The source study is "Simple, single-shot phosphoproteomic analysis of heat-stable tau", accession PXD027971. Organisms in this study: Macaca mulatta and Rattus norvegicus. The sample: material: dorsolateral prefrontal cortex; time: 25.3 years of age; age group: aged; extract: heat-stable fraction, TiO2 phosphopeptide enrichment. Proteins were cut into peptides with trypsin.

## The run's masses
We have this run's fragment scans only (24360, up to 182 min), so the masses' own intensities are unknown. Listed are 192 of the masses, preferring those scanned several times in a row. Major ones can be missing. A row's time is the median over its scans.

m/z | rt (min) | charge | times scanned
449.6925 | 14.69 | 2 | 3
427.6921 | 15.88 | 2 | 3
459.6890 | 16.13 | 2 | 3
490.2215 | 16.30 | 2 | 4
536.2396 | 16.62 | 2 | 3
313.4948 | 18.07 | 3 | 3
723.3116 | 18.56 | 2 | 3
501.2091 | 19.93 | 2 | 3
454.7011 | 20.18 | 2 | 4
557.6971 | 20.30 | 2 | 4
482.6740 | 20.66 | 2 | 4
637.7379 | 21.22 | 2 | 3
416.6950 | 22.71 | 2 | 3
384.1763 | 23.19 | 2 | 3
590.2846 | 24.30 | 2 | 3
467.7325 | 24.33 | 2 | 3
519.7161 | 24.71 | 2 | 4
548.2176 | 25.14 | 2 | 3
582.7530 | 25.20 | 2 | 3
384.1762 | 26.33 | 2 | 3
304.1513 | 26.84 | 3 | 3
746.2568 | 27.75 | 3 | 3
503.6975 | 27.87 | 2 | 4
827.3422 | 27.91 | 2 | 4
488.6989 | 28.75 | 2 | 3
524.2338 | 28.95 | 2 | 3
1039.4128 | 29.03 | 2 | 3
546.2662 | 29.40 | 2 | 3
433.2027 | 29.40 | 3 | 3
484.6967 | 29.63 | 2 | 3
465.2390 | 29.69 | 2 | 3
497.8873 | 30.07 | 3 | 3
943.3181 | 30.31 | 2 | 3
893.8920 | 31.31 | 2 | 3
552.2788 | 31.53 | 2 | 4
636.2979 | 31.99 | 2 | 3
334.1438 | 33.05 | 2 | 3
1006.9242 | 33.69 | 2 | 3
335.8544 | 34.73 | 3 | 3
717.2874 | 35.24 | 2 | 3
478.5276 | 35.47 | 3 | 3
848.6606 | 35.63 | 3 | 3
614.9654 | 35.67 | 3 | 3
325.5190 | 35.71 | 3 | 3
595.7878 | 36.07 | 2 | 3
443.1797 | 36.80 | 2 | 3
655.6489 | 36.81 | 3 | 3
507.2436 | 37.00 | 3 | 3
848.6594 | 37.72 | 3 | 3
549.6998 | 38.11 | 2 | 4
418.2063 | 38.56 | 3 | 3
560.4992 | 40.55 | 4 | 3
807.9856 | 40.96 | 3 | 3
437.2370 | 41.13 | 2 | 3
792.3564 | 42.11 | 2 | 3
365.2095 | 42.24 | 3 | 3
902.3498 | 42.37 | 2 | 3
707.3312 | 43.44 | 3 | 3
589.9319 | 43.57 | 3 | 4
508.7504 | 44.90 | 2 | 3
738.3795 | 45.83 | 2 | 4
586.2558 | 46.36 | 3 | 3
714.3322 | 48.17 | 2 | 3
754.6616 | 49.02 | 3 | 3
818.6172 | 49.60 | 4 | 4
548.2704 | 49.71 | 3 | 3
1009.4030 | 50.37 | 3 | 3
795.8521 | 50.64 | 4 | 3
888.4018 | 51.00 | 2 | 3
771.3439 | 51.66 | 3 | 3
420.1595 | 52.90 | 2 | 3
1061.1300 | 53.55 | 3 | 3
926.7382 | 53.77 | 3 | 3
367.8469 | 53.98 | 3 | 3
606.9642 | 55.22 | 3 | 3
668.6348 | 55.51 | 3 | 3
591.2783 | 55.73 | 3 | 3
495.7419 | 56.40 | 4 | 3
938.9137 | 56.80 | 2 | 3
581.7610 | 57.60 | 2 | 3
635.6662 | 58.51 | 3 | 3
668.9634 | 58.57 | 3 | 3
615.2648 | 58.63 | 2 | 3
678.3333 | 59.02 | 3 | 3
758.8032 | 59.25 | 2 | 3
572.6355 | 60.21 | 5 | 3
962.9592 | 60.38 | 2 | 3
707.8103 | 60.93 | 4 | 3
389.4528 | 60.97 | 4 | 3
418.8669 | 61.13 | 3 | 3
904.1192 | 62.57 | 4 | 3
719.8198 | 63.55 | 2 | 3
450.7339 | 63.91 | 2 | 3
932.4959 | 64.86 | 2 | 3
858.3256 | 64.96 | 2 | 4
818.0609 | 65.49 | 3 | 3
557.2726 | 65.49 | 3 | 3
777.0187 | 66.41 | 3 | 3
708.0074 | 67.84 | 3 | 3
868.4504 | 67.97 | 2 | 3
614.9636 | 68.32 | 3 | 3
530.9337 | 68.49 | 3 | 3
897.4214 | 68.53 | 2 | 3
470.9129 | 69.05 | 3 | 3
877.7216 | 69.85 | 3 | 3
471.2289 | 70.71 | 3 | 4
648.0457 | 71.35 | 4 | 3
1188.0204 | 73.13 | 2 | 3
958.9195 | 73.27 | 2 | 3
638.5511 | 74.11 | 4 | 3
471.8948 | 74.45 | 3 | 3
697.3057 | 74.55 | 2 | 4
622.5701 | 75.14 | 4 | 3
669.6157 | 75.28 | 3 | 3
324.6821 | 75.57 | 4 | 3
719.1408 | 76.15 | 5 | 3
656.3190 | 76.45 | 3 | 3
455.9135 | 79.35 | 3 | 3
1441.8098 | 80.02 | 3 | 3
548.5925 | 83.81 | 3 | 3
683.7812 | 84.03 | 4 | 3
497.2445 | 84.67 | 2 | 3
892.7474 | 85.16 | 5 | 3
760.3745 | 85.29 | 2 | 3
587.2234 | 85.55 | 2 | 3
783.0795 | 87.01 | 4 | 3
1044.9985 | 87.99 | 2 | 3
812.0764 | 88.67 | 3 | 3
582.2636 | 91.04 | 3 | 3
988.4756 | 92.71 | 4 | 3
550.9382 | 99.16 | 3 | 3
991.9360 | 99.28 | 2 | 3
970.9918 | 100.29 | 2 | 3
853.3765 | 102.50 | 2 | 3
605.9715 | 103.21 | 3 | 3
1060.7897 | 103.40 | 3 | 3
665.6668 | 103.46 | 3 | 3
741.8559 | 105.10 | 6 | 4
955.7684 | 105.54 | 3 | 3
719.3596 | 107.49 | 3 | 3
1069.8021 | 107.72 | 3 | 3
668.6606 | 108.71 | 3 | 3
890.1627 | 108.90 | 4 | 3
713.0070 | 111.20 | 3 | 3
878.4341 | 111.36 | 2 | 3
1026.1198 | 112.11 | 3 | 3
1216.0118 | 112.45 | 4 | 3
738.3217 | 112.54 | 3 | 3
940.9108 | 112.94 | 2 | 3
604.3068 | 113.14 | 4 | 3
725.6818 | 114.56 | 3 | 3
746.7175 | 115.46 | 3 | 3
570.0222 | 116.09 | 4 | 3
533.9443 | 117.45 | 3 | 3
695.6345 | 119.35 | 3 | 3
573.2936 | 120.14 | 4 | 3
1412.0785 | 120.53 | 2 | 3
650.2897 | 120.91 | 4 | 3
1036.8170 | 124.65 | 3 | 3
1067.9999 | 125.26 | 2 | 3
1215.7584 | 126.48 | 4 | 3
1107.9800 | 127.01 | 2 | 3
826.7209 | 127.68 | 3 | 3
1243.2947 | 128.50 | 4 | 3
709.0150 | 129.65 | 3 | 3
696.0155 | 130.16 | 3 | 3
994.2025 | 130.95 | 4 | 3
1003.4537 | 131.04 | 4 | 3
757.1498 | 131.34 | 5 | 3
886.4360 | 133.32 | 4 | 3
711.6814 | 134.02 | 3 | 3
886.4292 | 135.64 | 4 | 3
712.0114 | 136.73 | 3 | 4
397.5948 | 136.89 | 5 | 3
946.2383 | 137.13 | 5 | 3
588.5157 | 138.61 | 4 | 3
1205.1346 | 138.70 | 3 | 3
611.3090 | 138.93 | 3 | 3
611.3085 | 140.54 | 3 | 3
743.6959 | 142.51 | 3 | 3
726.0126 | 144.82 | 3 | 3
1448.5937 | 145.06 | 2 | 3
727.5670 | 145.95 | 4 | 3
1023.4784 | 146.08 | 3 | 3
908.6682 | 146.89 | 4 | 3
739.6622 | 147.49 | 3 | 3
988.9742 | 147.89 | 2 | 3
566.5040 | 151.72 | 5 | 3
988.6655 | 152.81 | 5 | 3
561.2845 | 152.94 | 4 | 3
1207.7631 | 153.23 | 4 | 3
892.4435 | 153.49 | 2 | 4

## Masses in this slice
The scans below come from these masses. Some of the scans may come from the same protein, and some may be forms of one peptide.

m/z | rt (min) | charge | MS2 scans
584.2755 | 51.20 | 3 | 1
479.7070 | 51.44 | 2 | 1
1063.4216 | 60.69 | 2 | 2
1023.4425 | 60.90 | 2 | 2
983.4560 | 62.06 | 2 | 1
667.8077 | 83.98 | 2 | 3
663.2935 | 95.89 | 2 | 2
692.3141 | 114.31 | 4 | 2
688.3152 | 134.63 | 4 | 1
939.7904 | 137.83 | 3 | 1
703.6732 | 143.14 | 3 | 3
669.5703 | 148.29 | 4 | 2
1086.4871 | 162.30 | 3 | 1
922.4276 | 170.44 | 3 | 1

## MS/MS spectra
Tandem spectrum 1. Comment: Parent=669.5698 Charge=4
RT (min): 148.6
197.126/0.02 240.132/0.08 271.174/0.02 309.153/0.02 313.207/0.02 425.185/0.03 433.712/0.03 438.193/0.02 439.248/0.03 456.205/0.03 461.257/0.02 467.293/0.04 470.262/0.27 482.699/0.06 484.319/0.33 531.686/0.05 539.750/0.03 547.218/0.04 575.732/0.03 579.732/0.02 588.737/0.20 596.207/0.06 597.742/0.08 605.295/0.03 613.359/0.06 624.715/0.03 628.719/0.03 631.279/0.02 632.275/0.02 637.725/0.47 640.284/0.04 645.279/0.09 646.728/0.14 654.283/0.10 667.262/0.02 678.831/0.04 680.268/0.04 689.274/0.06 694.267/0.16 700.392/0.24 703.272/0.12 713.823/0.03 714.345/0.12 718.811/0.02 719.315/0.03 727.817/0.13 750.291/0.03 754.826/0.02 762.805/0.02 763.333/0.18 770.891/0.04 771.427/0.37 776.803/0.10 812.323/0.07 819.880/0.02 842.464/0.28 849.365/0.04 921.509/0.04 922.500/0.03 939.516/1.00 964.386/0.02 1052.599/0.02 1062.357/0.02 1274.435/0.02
Candidates, best first:
1) RRGS(+79.97)S(+79.97)GSVDETLFALPAASEPVIR, 0.40
2) RRGS(+79.97)SGS(+79.97)VDETLFALPAASEPVIR, 0.30
3) RRGSS(+79.97)GS(+79.97)VDETLFALPAASEPVIR, 0.25
From: Reticulon (RTN4, F6UZQ6)
Peak labels for the leading candidate:
int(PV) 197.13
int(PAA) 240.13
y(2)-NH3+ 271.17
b(2)+ 313.21
b(8)-H3PO4++ 425.19
b(4)-H3PO4+ 439.25
int(PAASE) 456.21
y(9)-H2O++ 461.26
y(4)-NH3+ 467.29
y(9)++ 470.26
b(9)-H3PO4++ 482.70
y(4)+ 484.32
b(9)++ 531.69
b(10)-H3PO4++ 547.22
b(10)++ 596.21
b(11)-H3PO4++ 597.74
y(5)+ 613.36
b(11)-H2O++ 637.73
b(11)++ 646.73
b(12)-H3PO4++ 654.28
b(12)-H2O++ 694.27
y(6)+ 700.39
b(12)++ 703.27
b(13)-H3PO4++ 727.82
b(7)-H3PO4+ 750.29
b(14)-H3PO4++ 763.33
y(7)+ 771.43
b(13)++ 776.80
b(14)++ 812.32
b(15)-H3PO4++ 819.88
y(8)+ 842.46
b(8)-H3PO4+ 849.37
y(9)-H2O+ 921.51
y(9)+ 939.52
b(9)-H3PO4+ 964.39
y(10)+ 1052.60
b(9)+ 1062.36
b(11)-H2O+ 1274.44

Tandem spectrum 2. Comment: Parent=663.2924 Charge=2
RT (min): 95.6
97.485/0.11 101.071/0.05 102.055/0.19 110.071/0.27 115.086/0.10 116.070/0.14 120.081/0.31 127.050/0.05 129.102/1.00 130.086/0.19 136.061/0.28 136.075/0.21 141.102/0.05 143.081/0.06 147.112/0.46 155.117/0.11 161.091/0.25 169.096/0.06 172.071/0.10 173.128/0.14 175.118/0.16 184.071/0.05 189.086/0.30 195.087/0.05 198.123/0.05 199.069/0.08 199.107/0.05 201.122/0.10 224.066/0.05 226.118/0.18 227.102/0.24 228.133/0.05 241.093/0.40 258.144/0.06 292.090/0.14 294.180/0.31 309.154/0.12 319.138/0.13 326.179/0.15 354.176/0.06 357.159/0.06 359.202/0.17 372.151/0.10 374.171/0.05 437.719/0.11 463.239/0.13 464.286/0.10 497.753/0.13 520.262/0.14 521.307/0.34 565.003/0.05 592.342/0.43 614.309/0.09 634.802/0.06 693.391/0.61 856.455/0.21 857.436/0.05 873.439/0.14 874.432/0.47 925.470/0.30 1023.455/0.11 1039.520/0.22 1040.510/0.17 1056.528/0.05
Candidates, best first:
1) TSNS(+79.97)YTAGGLFK, 0.99
From: FERM domain containing 4A (FRMD4A, A0A1D5Q0R4)
Peak labels:
F immonium 120.08
y(1)-H2O+ 129.10
y(1)-NH3+ 130.09
Y immonium 136.08
y(1)+ 147.11
a(2)+ 161.09
b(2)+ 189.09
int(GGL) 228.13
y(2)+ 294.18
b(4)-H3PO4+ 372.15
y(9)-H3PO4++ 463.24
y(4)+ 464.29
y(10)-H3PO4++ 520.26
y(5)+ 521.31
y(6)+ 592.34
y(7)+ 693.39
y(8)+ 856.46
y(9)-H3PO4+ 925.47
y(9)+ 1023.46
y(10)-H3PO4+ 1039.52

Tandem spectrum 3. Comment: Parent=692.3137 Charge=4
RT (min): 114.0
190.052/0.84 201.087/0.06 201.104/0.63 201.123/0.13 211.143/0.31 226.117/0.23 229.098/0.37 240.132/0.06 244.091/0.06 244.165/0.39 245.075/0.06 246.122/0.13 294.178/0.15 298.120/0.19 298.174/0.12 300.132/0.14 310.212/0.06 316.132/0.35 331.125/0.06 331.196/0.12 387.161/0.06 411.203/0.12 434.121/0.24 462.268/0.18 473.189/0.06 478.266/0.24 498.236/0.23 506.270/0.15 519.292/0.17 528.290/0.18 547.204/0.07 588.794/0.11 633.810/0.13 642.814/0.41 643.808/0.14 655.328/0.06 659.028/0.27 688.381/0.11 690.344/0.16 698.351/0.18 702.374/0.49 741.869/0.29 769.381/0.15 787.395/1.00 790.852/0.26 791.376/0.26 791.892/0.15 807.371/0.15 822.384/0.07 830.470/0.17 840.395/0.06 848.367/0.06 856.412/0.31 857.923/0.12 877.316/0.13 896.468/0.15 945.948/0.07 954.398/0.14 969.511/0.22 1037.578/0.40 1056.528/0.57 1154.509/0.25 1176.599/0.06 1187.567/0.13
Candidates, best first:
1) (+42.01)-M(+15.99)EDLDQSPLVSSSDS(+79.97)PPRPQPAFK, 0.50
2) (+42.01)-M(+15.99)EDLDQSPLVSSS(+79.97)DSPPRPQPAFK, 0.25
3) (+42.01)-M(+15.99)EDLDQSPLVSS(+79.97)SDSPPRPQPAFK, 0.15
From: Reticulon (RTN4, F6UZQ6)
Peak labels for the leading candidate:
b(1)+ 190.05
y(2)+ 294.18
int(SPL) 298.17
int(PLV) 310.21
int(DQS) 331.13
b(3)+ 434.12
y(4)+ 462.27
y(9)++ 519.29
b(4)+ 547.20
y(13)-H3PO4++ 698.35
y(14)-H3PO4++ 741.87
y(14)++ 790.85
y(15)++ 840.40
b(7)+ 877.32
y(17)-H3PO4++ 896.47
y(9)+ 1037.58
y(10)-NH3+ 1187.57

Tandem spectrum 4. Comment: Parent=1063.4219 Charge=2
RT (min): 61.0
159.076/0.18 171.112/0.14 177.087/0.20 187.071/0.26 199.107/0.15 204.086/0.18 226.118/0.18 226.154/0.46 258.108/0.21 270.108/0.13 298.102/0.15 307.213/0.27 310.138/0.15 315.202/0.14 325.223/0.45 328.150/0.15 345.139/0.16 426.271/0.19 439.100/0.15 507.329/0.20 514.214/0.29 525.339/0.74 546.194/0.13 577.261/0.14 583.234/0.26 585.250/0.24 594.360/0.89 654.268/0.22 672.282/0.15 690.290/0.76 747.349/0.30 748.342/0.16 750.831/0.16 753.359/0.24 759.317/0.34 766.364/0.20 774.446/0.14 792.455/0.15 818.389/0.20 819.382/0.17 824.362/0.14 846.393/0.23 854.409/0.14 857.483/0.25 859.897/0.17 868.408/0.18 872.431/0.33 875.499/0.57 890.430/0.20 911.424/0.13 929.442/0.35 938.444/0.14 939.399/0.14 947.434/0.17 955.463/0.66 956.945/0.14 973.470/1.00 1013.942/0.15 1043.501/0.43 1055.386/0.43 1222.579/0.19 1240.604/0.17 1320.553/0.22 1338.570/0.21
Candidates, best first:
1) KPVTVS(+79.97)PTT(+79.97)PTS(+79.97)PTEGEAS, 0.90
From: Dynein light intermediate chain (DYNC1LI1, H9FVA0)
Peak labels:
y(2)-H2O+ 159.08
int(PT-CO) 171.11
y(2)+ 177.09
int(EG) 187.07
int(PT) 199.11
b(2)+ 226.15
int(GEA) 258.11
b(3)-H2O+ 307.21
int(PTE-H2O) 310.14
b(3)+ 325.22
int(PTE) 328.15
y(4)-H2O+ 345.14
b(4)+ 426.27
b(5)-H2O+ 507.33
int(PTEGE) 514.21
b(5)+ 525.34
int(PTEGEA) 585.25
b(6)-H3PO4+ 594.36
y(7)-H2O+ 672.28
y(7)+ 690.29
y(8)-H3PO4+ 759.32
b(8)-H3PO4+ 792.46
b(8)-H2O+ 872.43
b(8)+ 890.43
b(9)-H3PO4+ 973.47
y(10)+ 1055.39
b(12)-H3PO4+ 1338.57

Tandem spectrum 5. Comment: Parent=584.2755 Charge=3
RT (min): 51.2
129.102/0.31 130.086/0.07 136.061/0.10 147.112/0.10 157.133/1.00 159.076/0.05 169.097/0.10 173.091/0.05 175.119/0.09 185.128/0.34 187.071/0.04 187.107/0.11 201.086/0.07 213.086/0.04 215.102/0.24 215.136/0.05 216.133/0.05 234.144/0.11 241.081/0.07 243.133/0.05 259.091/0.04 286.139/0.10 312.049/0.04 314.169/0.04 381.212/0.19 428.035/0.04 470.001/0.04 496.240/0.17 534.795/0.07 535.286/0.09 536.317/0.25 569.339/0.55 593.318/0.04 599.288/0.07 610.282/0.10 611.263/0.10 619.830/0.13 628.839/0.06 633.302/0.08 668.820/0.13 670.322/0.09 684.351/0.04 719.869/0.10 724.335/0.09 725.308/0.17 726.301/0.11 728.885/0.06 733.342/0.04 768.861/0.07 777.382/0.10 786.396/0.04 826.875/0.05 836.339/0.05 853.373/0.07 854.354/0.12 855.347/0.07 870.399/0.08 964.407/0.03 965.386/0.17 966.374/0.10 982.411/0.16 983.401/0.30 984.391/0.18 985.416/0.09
Candidates, best first:
1) VDAEAGGSGTRT(+79.97)PPLSR, 0.45
2) VDAEAGGS(+79.97)GTRTPPLSR, 0.30
3) VDAEAGGSGT(+79.97)RTPPLSR, 0.15
From: TSC22 domain family protein 4 (EGK_13528, G7MNU6)
Peak labels for the leading candidate:
y(1)+ 175.12
a(2)+ 187.11
b(2)+ 215.10
b(3)+ 286.14
y(5)+ 569.34
y(13)-H3PO4++ 619.83
y(12)++ 633.30
y(13)++ 668.82
y(14)-H3PO4++ 684.35
y(15)-H3PO4++ 719.87
y(14)-H2O++ 724.34
b(9)-H2O+ 726.30
y(14)++ 733.34
y(15)++ 768.86
y(16)-H3PO4++ 777.38

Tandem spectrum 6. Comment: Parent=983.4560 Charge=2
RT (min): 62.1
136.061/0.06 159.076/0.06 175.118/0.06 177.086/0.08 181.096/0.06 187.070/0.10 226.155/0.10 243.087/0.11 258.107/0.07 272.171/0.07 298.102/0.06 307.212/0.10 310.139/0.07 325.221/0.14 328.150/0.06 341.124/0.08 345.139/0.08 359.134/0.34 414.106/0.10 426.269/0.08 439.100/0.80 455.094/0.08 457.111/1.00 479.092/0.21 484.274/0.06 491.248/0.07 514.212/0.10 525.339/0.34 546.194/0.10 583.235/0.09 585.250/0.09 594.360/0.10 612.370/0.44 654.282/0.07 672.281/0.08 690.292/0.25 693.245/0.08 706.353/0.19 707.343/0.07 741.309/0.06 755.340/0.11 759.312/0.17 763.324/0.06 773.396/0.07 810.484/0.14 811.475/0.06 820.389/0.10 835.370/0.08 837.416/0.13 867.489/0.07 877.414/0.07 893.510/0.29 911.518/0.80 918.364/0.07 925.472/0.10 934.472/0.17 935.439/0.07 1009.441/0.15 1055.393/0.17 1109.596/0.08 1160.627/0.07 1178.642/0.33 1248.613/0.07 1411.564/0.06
Relative to scan 4, the neutral mass is about 159.93 Da lighter. Shared peaks include scan 4's b(2)+, b(3)+, b(4)+, b(5)+, y(2)+, y(7)+ and y(10)+.
Candidates, best first:
1) KPVTVSPTTPTS(+79.97)PTEGEAS, 0.90
2) KPVTVSPTTPT(+79.97)SPTEGEAS, 0.10
From: Dynein light intermediate chain (DYNC1LI1, H9FVA0)
Peak labels for the leading candidate:
y(2)-H2O+ 159.08
y(2)+ 177.09
int(EG) 187.07
b(2)+ 226.16
int(GEA) 258.11
b(3)-H2O+ 307.21
int(PTE-H2O) 310.14
b(3)+ 325.22
int(PTE) 328.15
y(4)-H2O+ 345.14
b(4)+ 426.27
int(PVTVS) 484.27
int(PTEGE) 514.21
b(5)+ 525.34
int(PTEGEA) 585.25
b(6)-H2O+ 594.36
b(6)+ 612.37
y(7)-H2O+ 672.28
y(7)+ 690.29
int(PTS(+79.97)PTE) 693.25
y(8)-H3PO4+ 759.31
b(9)-H2O+ 893.51
b(9)+ 911.52
precursor-H3PO4++ 934.47
y(10)+ 1055.39
b(12)-H3PO4+ 1178.64

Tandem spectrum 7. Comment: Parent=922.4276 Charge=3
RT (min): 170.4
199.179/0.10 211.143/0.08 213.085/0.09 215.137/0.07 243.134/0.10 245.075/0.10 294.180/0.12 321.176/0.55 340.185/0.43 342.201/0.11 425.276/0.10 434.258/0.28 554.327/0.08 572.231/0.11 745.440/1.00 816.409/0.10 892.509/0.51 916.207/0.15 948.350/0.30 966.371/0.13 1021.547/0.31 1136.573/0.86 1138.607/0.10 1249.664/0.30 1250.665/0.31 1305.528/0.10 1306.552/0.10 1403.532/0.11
Candidates, best first:
1) ETETFSDSS(+79.97)PIEIIDEFPTLISSK, 0.45
2) ETETFSDS(+79.97)SPIEIIDEFPTLISSK, 0.15
3) ETETFS(+79.97)DSSPIEIIDEFPTLISSK, 0.15
4) ETET(+79.97)FSDSSPIEIIDEFPTLISSK, 0.10
From: Reticulon (RTN4, F6UZQ6), if the peptide is right
Peak labels for the leading candidate:
int(PI) 211.14
b(2)-H2O+ 213.09
int(TL) 215.14
int(IE) 243.13
int(DE) 245.08
y(3)+ 321.18
int(PIE) 340.19
int(IID) 342.20
int(PTLI) 425.28
y(4)+ 434.26
y(7)+ 745.44
y(8)+ 892.51
b(9)-H3PO4+ 966.37
y(9)+ 1021.55
y(10)+ 1136.57
y(11)+ 1249.66
y(11)+ iso1 1250.67
b(12)-H3PO4+ 1305.53
b(12)+ 1403.53

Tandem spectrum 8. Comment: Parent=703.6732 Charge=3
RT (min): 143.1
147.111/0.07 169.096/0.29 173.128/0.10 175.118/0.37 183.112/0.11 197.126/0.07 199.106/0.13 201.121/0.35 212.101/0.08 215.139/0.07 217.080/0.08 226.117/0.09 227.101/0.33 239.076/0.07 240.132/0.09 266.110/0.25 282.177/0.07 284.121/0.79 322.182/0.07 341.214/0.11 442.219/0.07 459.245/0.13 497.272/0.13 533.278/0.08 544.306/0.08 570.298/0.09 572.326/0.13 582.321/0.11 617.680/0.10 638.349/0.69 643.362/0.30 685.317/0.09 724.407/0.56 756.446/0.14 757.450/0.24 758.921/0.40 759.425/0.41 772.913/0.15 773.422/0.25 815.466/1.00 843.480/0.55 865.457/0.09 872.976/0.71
Candidates, best first:
1) S(+79.97)VDIS(+79.97)PTRLHSLALHFR, 0.99
From: FERM domain containing 4A (FRMD4A, A0A1D5Q0R4)
Peak labels:
b(2)-H3PO4+ 169.10
int(SL-CO) 173.13
y(1)+ 175.12
int(SL-H2O) 183.11
int(PT) 199.11
int(SL) 201.12
a(2)+ 239.08
b(3)-H3PO4+ 284.12
y(2)+ 322.18
y(3)-NH3+ 442.22
y(3)+ 459.25
y(4)+ 572.33
y(5)+ 643.36
y(12)++ 724.41
y(6)+ 756.45
y(13)-H3PO4++ 758.92
y(13)-H3PO4++ iso1 759.43
y(14)-H3PO4++ 815.47
y(7)+ 843.48
y(15)-H3PO4++ 872.98

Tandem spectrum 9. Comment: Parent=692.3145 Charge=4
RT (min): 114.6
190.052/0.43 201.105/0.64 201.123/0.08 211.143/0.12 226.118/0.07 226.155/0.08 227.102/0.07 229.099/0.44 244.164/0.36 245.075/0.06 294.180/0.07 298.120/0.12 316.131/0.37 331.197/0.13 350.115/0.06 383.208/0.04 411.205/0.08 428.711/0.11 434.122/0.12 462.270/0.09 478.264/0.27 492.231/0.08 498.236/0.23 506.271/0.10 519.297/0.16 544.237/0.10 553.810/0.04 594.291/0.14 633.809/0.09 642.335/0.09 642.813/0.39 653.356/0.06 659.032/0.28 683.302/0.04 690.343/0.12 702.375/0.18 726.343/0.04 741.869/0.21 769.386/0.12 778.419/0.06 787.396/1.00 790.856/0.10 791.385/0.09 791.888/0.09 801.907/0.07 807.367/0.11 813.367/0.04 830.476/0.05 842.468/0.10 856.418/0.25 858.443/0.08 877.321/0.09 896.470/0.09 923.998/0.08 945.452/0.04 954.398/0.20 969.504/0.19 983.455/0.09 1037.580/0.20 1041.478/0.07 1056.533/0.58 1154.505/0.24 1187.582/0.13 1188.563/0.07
Candidates, best first:
1) (+42.01)-M(+15.99)EDLDQSPLVSSSDS(+79.97)PPRPQPAFK, 0.80
From: Reticulon (RTN4, F6UZQ6), if the peptide is right
Peak labels:
b(1)+ 190.05
y(2)+ 294.18
b(3)+ 434.12
y(4)+ 462.27
y(9)++ 519.30
y(10)-H3PO4++ 553.81
y(14)-H3PO4++ 741.87
y(14)++ 790.86
b(7)+ 877.32
y(17)-H3PO4++ 896.47
y(17)++ 945.45
y(9)+ 1037.58

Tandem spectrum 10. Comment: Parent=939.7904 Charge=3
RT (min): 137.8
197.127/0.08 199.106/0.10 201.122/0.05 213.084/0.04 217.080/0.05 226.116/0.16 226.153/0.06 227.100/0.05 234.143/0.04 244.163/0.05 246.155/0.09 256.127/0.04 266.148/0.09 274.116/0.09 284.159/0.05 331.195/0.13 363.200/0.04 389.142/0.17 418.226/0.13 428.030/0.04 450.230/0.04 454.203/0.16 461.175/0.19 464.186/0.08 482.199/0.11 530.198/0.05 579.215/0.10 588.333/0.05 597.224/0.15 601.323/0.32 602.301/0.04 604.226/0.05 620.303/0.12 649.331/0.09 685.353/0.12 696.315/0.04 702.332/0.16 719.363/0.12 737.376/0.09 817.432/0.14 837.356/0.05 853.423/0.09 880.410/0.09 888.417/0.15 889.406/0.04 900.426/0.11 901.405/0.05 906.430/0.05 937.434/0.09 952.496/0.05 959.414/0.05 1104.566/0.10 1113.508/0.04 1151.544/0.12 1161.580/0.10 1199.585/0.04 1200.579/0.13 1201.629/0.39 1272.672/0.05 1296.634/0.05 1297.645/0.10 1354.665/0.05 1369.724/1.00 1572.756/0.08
Candidates, best first:
1) QPSWDPS(+79.97)PVSSTVPAPSSLSAAAVSPSK, 0.75
2) QPSWDPSPVS(+79.97)STVPAPSSLSAAAVSPSK, 0.05
3) QPSWDPSPVSS(+79.97)TVPAPSSLSAAAVSPSK, 0.05
From: Reticulon (RTN4, F6UZQ6)
Peak labels for the leading candidate:
int(PV) 197.13
int(TV) 201.12
int(DP) 213.08
b(2)+ 226.12
y(2)+ 234.14
int(APS) 256.13
int(PAP) 266.15
int(SW) 274.12
int(PVS) 284.16
y(3)+ 331.20
int(SWD) 389.14
y(4)+ 418.23
int(PS(+79.97)PV) 461.18
b(4)-NH3+ 482.20
y(6)+ 588.33
b(5)-NH3+ 597.22
y(13)++ 601.32
y(15)++ 685.35
y(9)+ 817.43
y(12)+ 1104.57
y(24)-NH3++ 1151.54
y(13)+ 1201.63
y(14)+ 1272.67
y(15)+ 1369.72

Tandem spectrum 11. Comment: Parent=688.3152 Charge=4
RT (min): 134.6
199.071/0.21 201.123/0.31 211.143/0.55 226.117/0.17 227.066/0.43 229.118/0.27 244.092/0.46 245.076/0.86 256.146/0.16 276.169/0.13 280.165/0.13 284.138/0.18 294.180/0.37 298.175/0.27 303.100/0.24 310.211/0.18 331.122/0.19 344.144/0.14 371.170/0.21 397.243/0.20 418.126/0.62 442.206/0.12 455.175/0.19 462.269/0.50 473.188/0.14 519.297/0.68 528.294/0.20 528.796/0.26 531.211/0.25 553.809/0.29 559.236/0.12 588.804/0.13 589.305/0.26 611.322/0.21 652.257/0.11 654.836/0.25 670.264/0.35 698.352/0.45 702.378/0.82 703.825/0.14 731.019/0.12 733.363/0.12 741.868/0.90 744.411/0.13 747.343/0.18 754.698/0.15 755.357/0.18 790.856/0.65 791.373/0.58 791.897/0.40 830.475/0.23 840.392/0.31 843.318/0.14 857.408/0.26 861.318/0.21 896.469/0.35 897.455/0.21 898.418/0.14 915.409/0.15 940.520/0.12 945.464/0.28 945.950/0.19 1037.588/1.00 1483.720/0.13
Candidates, best first:
1) (+42.01)-MEDLDQSPLVSSSDS(+79.97)PPRPQPAFK, 0.99
From: Reticulon (RTN4, F6UZQ6)
Peak labels:
int(DL-CO) 201.12
int(PL) 211.14
int(PQ) 226.12
int(ED-H2O) 227.07
int(DL) 229.12
int(DQ) 244.09
int(ED) 245.08
y(2)-H2O+ 276.17
int(SPL-H2O) 280.17
y(2)+ 294.18
int(SPL) 298.18
b(2)+ 303.10
int(PLV) 310.21
int(DQS) 331.12
int(DLD) 344.14
int(SPLV) 397.24
b(3)+ 418.13
y(4)+ 462.27
int(EDLD) 473.19
y(9)++ 519.30
b(4)+ 531.21
y(10)-H3PO4++ 553.81
y(11)-H3PO4++ 611.32
y(12)-H3PO4++ 654.84
y(13)-H3PO4++ 698.35
y(12)++ 703.83
y(14)-H3PO4++ 741.87
y(13)++ 747.34
y(14)++ 790.86
y(15)++ 840.39
b(7)-H2O+ 843.32
y(17)-H3PO4++ 896.47
y(17)++ 945.46
y(9)+ 1037.59

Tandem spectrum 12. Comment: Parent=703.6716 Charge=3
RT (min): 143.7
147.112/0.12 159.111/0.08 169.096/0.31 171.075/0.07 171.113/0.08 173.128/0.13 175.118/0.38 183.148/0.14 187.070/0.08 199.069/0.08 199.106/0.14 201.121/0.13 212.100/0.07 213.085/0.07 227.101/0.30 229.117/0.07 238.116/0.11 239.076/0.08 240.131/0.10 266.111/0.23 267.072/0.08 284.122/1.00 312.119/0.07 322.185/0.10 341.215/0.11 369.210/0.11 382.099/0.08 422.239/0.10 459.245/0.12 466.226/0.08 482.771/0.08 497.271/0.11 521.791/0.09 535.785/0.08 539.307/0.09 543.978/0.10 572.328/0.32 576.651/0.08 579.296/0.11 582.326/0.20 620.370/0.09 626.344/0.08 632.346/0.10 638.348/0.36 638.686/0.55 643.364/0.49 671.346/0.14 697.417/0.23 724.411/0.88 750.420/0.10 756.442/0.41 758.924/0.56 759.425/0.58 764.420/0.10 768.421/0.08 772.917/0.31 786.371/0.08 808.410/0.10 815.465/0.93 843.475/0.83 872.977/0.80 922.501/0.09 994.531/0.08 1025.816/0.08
Same precursor as scan 8. The peaks in common include that scan's y(1)+, y(2)+, y(3)+, y(4)+, y(5)+, y(6)+, y(7)+ and y(12)++.
Candidates, best first:
1) S(+79.97)VDIS(+79.97)PTRLHSLALHFR, 0.99
From: FERM domain containing 4A (FRMD4A, A0A1D5Q0R4)
Peak labels:
b(2)-H3PO4+ 169.10
int(PT-CO) 171.11
int(SL-CO) 173.13
y(1)+ 175.12
int(PT) 199.11
int(SL) 201.12
int(DI) 229.12
a(2)+ 239.08
b(2)+ 267.07
b(3)-H3PO4+ 284.12
y(2)+ 322.19
b(3)+ 382.10
y(7)++ 422.24
y(3)+ 459.25
y(4)+ 572.33
y(5)-NH3+ 626.34
y(5)+ 643.36
y(12)++ 724.41
y(6)+ 756.44
y(13)-H3PO4++ 758.92
y(13)-H3PO4++ iso1 759.43
y(14)-H3PO4++ 815.47
y(7)+ 843.48
y(15)-H3PO4++ 872.98
y(16)-H3PO4++ 922.50

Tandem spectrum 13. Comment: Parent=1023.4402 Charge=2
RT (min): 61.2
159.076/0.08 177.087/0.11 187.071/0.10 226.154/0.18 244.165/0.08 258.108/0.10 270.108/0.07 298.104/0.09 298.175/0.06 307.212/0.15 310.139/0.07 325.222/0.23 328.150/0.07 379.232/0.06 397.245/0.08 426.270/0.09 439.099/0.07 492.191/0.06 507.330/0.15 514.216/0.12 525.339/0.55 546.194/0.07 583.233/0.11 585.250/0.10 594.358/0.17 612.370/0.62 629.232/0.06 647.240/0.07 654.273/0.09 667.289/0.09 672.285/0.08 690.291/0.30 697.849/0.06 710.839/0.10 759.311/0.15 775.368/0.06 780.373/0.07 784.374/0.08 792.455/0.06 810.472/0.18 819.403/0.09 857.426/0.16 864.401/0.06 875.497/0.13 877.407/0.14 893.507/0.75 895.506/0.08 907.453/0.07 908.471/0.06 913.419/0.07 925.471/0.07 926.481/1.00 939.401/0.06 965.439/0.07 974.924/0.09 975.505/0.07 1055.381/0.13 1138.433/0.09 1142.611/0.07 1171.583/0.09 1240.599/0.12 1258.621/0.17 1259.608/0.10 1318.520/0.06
Against scan 4, this peptide measures about 79.96 Da lighter. Recurring here: that scan's b(2)+, b(3)+, b(4)+, b(5)+, y(2)+, y(7)+ and y(10)+. Shifted by that mass: that scan's b(8)+ to 810.47.
Candidates, best first:
1) KPVTVSPTT(+79.97)PTS(+79.97)PTEGEAS, 0.90
2) KPVTVSPTT(+79.97)PT(+79.97)SPTEGEAS, 0.10
From: Dynein light intermediate chain (DYNC1LI1, H9FVA0)
Peak labels for the leading candidate:
y(2)-H2O+ 159.08
y(2)+ 177.09
int(EG) 187.07
b(2)+ 226.15
int(GEA) 258.11
int(PVT) 298.18
b(3)-H2O+ 307.21
int(PTE-H2O) 310.14
b(3)+ 325.22
int(PTE) 328.15
int(PVTV) 397.25
b(4)+ 426.27
y(5)+ 492.19
b(5)-H2O+ 507.33
int(PTEGE) 514.22
b(5)+ 525.34
int(PTEGEA) 585.25
b(6)-H2O+ 594.36
b(6)+ 612.37
y(7)-H2O+ 672.29
y(7)+ 690.29
y(8)-H3PO4+ 759.31
b(8)-H2O+ 792.46
b(8)+ 810.47
b(9)-H3PO4+ 893.51
y(10)+ 1055.38
y(11)-H3PO4+ 1138.43
b(11)-H2O+ 1171.58

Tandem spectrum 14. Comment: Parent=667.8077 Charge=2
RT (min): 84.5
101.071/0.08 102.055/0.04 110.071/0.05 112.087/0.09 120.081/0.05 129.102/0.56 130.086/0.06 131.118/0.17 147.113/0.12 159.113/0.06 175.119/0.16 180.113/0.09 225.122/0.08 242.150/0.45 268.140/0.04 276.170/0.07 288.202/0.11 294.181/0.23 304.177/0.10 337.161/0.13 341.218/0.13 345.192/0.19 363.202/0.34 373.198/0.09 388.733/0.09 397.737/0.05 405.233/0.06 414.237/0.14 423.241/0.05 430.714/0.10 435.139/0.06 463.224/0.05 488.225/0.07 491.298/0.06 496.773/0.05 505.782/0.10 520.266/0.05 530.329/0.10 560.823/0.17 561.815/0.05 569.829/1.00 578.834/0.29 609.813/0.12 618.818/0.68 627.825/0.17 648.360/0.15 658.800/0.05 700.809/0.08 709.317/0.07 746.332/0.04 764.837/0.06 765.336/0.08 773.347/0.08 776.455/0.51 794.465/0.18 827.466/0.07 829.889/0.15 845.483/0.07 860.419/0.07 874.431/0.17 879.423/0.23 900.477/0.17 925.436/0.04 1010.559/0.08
Candidates, best first:
1) (-17.03)-QRS(+79.97)PASDLELR, 0.99
From: non-specific serine/threonine protein kinase (SPEG, A0A5F7ZBH6)
Peak labels:
Q immonium 101.07
E immonium 102.06
R-NH3 immonium 112.09
y(1)+ 175.12
b(2)+ 268.14
y(2)+ 288.20
b(3)-H3PO4+ 337.16
b(3)+ 435.14
y(4)+ 530.33
precursor-H3PO4++ 618.82
precursor-H2O++ 658.80
y(8)+ 900.48

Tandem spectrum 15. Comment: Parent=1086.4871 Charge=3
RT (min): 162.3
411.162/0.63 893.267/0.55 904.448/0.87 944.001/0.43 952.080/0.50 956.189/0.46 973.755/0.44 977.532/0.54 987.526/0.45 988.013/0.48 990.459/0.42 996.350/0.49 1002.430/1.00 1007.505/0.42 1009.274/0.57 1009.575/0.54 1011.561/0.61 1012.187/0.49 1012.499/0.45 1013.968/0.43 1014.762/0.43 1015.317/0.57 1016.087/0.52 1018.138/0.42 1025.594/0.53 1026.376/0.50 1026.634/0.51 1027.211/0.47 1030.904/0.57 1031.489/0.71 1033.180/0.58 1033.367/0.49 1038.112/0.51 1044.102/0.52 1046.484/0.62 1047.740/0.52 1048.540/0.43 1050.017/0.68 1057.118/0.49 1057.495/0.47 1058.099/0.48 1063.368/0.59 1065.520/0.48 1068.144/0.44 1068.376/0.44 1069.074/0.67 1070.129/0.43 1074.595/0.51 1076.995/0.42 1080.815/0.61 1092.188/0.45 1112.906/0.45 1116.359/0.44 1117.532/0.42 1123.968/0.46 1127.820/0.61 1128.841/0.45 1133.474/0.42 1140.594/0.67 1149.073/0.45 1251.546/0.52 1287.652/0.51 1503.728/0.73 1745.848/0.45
Candidates, best first:
1) TPLVDRDLTEFSELEYSEMGSSFNVS(+79.97)PK, 0.65
2) TPLVDRDLTEFSELEYSEMGSS(+79.97)FNVSPK, 0.15
3) TPLVDRDLTEFSELEYSEMGS(+79.97)SFNVSPK, 0.05
From: Reticulon (RTN4, F6UZQ6)
Peak labels for the leading candidate:
y(3)+ 411.16
y(9)-H3PO4+ 904.45
y(9)+ 1002.43
b(9)+ 1011.56
precursor-NH3+++ 1080.82
y(19)++ 1123.97
y(10)+ 1133.47
b(10)+ 1140.59
y(12)-H3PO4+ 1251.55
b(11)+ 1287.65
b(13)+ 1503.73
b(15)+ 1745.85

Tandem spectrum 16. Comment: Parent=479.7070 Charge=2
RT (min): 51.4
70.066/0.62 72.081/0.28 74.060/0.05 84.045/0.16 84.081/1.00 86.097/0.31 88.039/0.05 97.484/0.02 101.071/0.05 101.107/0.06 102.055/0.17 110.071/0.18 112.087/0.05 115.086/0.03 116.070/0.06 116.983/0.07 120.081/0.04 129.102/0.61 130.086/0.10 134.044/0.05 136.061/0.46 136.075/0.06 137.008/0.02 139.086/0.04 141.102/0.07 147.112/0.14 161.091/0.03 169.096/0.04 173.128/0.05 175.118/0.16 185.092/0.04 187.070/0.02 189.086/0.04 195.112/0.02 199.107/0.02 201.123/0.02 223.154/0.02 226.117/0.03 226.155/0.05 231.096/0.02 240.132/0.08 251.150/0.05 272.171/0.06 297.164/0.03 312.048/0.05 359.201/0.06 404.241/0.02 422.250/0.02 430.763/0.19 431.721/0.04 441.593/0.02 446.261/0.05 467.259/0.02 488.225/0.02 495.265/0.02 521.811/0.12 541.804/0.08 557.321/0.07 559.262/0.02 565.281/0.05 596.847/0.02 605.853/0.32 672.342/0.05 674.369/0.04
Candidates, best first:
1) STLS(+79.97)MSPR, 0.90
From: Protein phosphatase 1 regulatory subunit 1A (Ppp1r1a, P19103, Rattus norvegicus)
Peak labels:
P immonium 70.07
T immonium 74.06
L/I immonium 86.10
R-NH3 immonium 112.09
a(2)+ 161.09
y(1)+ 175.12
b(2)+ 189.09
y(2)+ 272.17
y(3)+ 359.20
y(5)-H3PO4+ 559.26
y(6)-H3PO4+ 672.34

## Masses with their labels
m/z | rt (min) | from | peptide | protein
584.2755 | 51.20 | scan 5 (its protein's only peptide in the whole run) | VDAEAGGSGTRT(+79.97)PPLSR (site uncertain) | TSC22 domain family protein 4 (G7MNU6) (rests on one peptide)
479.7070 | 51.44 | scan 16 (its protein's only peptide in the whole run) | STLS(+79.97)MSPR | Ppp1r1a (rests on one peptide)
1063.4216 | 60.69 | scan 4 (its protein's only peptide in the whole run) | KPVTVS(+79.97)PTT(+79.97)PTS(+79.97)PTEGEAS | DYNC1LI1 (rests on one peptide)
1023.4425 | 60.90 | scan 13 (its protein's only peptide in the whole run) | KPVTVSPTT(+79.97)PTS(+79.97)PTEGEAS (site uncertain) | DYNC1LI1 (rests on one peptide)
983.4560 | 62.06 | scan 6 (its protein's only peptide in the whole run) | KPVTVSPTTPTS(+79.97)PTEGEAS (site uncertain) | DYNC1LI1 (rests on one peptide)
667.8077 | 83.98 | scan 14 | (-17.03)-QRS(+79.97)PASDLELR | SPEG
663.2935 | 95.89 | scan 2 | TSNS(+79.97)YTAGGLFK | FRMD4A
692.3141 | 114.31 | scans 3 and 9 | (+42.01)-M(+15.99)EDLDQSPLVSSSDS(+79.97)PPRPQPAFK (uncertain) | RTN4, if the peptide is right
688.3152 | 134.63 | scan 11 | (+42.01)-MEDLDQSPLVSSSDS(+79.97)PPRPQPAFK | RTN4
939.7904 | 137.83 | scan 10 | QPSWDPS(+79.97)PVSSTVPAPSSLSAAAVSPSK (site uncertain) | RTN4
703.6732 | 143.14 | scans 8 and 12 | S(+79.97)VDIS(+79.97)PTRLHSLALHFR | FRMD4A
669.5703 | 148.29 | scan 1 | RRGS(+79.97)S(+79.97)GSVDETLFALPAASEPVIR (site uncertain) | RTN4
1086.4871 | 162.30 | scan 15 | TPLVDRDLTEFSELEYSEMGSSFNVS(+79.97)PK (site uncertain) | RTN4
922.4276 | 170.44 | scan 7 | ETETFSDSS(+79.97)PIEIIDEFPTLISSK (only a guess) | RTN4, if the peptide is right

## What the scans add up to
- Scans 1, 3, 10, 11 and 15: 4 peptides of Reticulon (RTN4, F6UZQ6). These scans cover residues 1-24, 105-132, 178-201 and 283-310 of its 1193 residues. Scans 7 and 9 may belong here too.
- Scans 2, 8 and 12: 2 peptides of FERM domain containing 4A (FRMD4A, A0A1D5Q0R4). These scans cover residues 706-722 and 885-896 of its 1067 residues.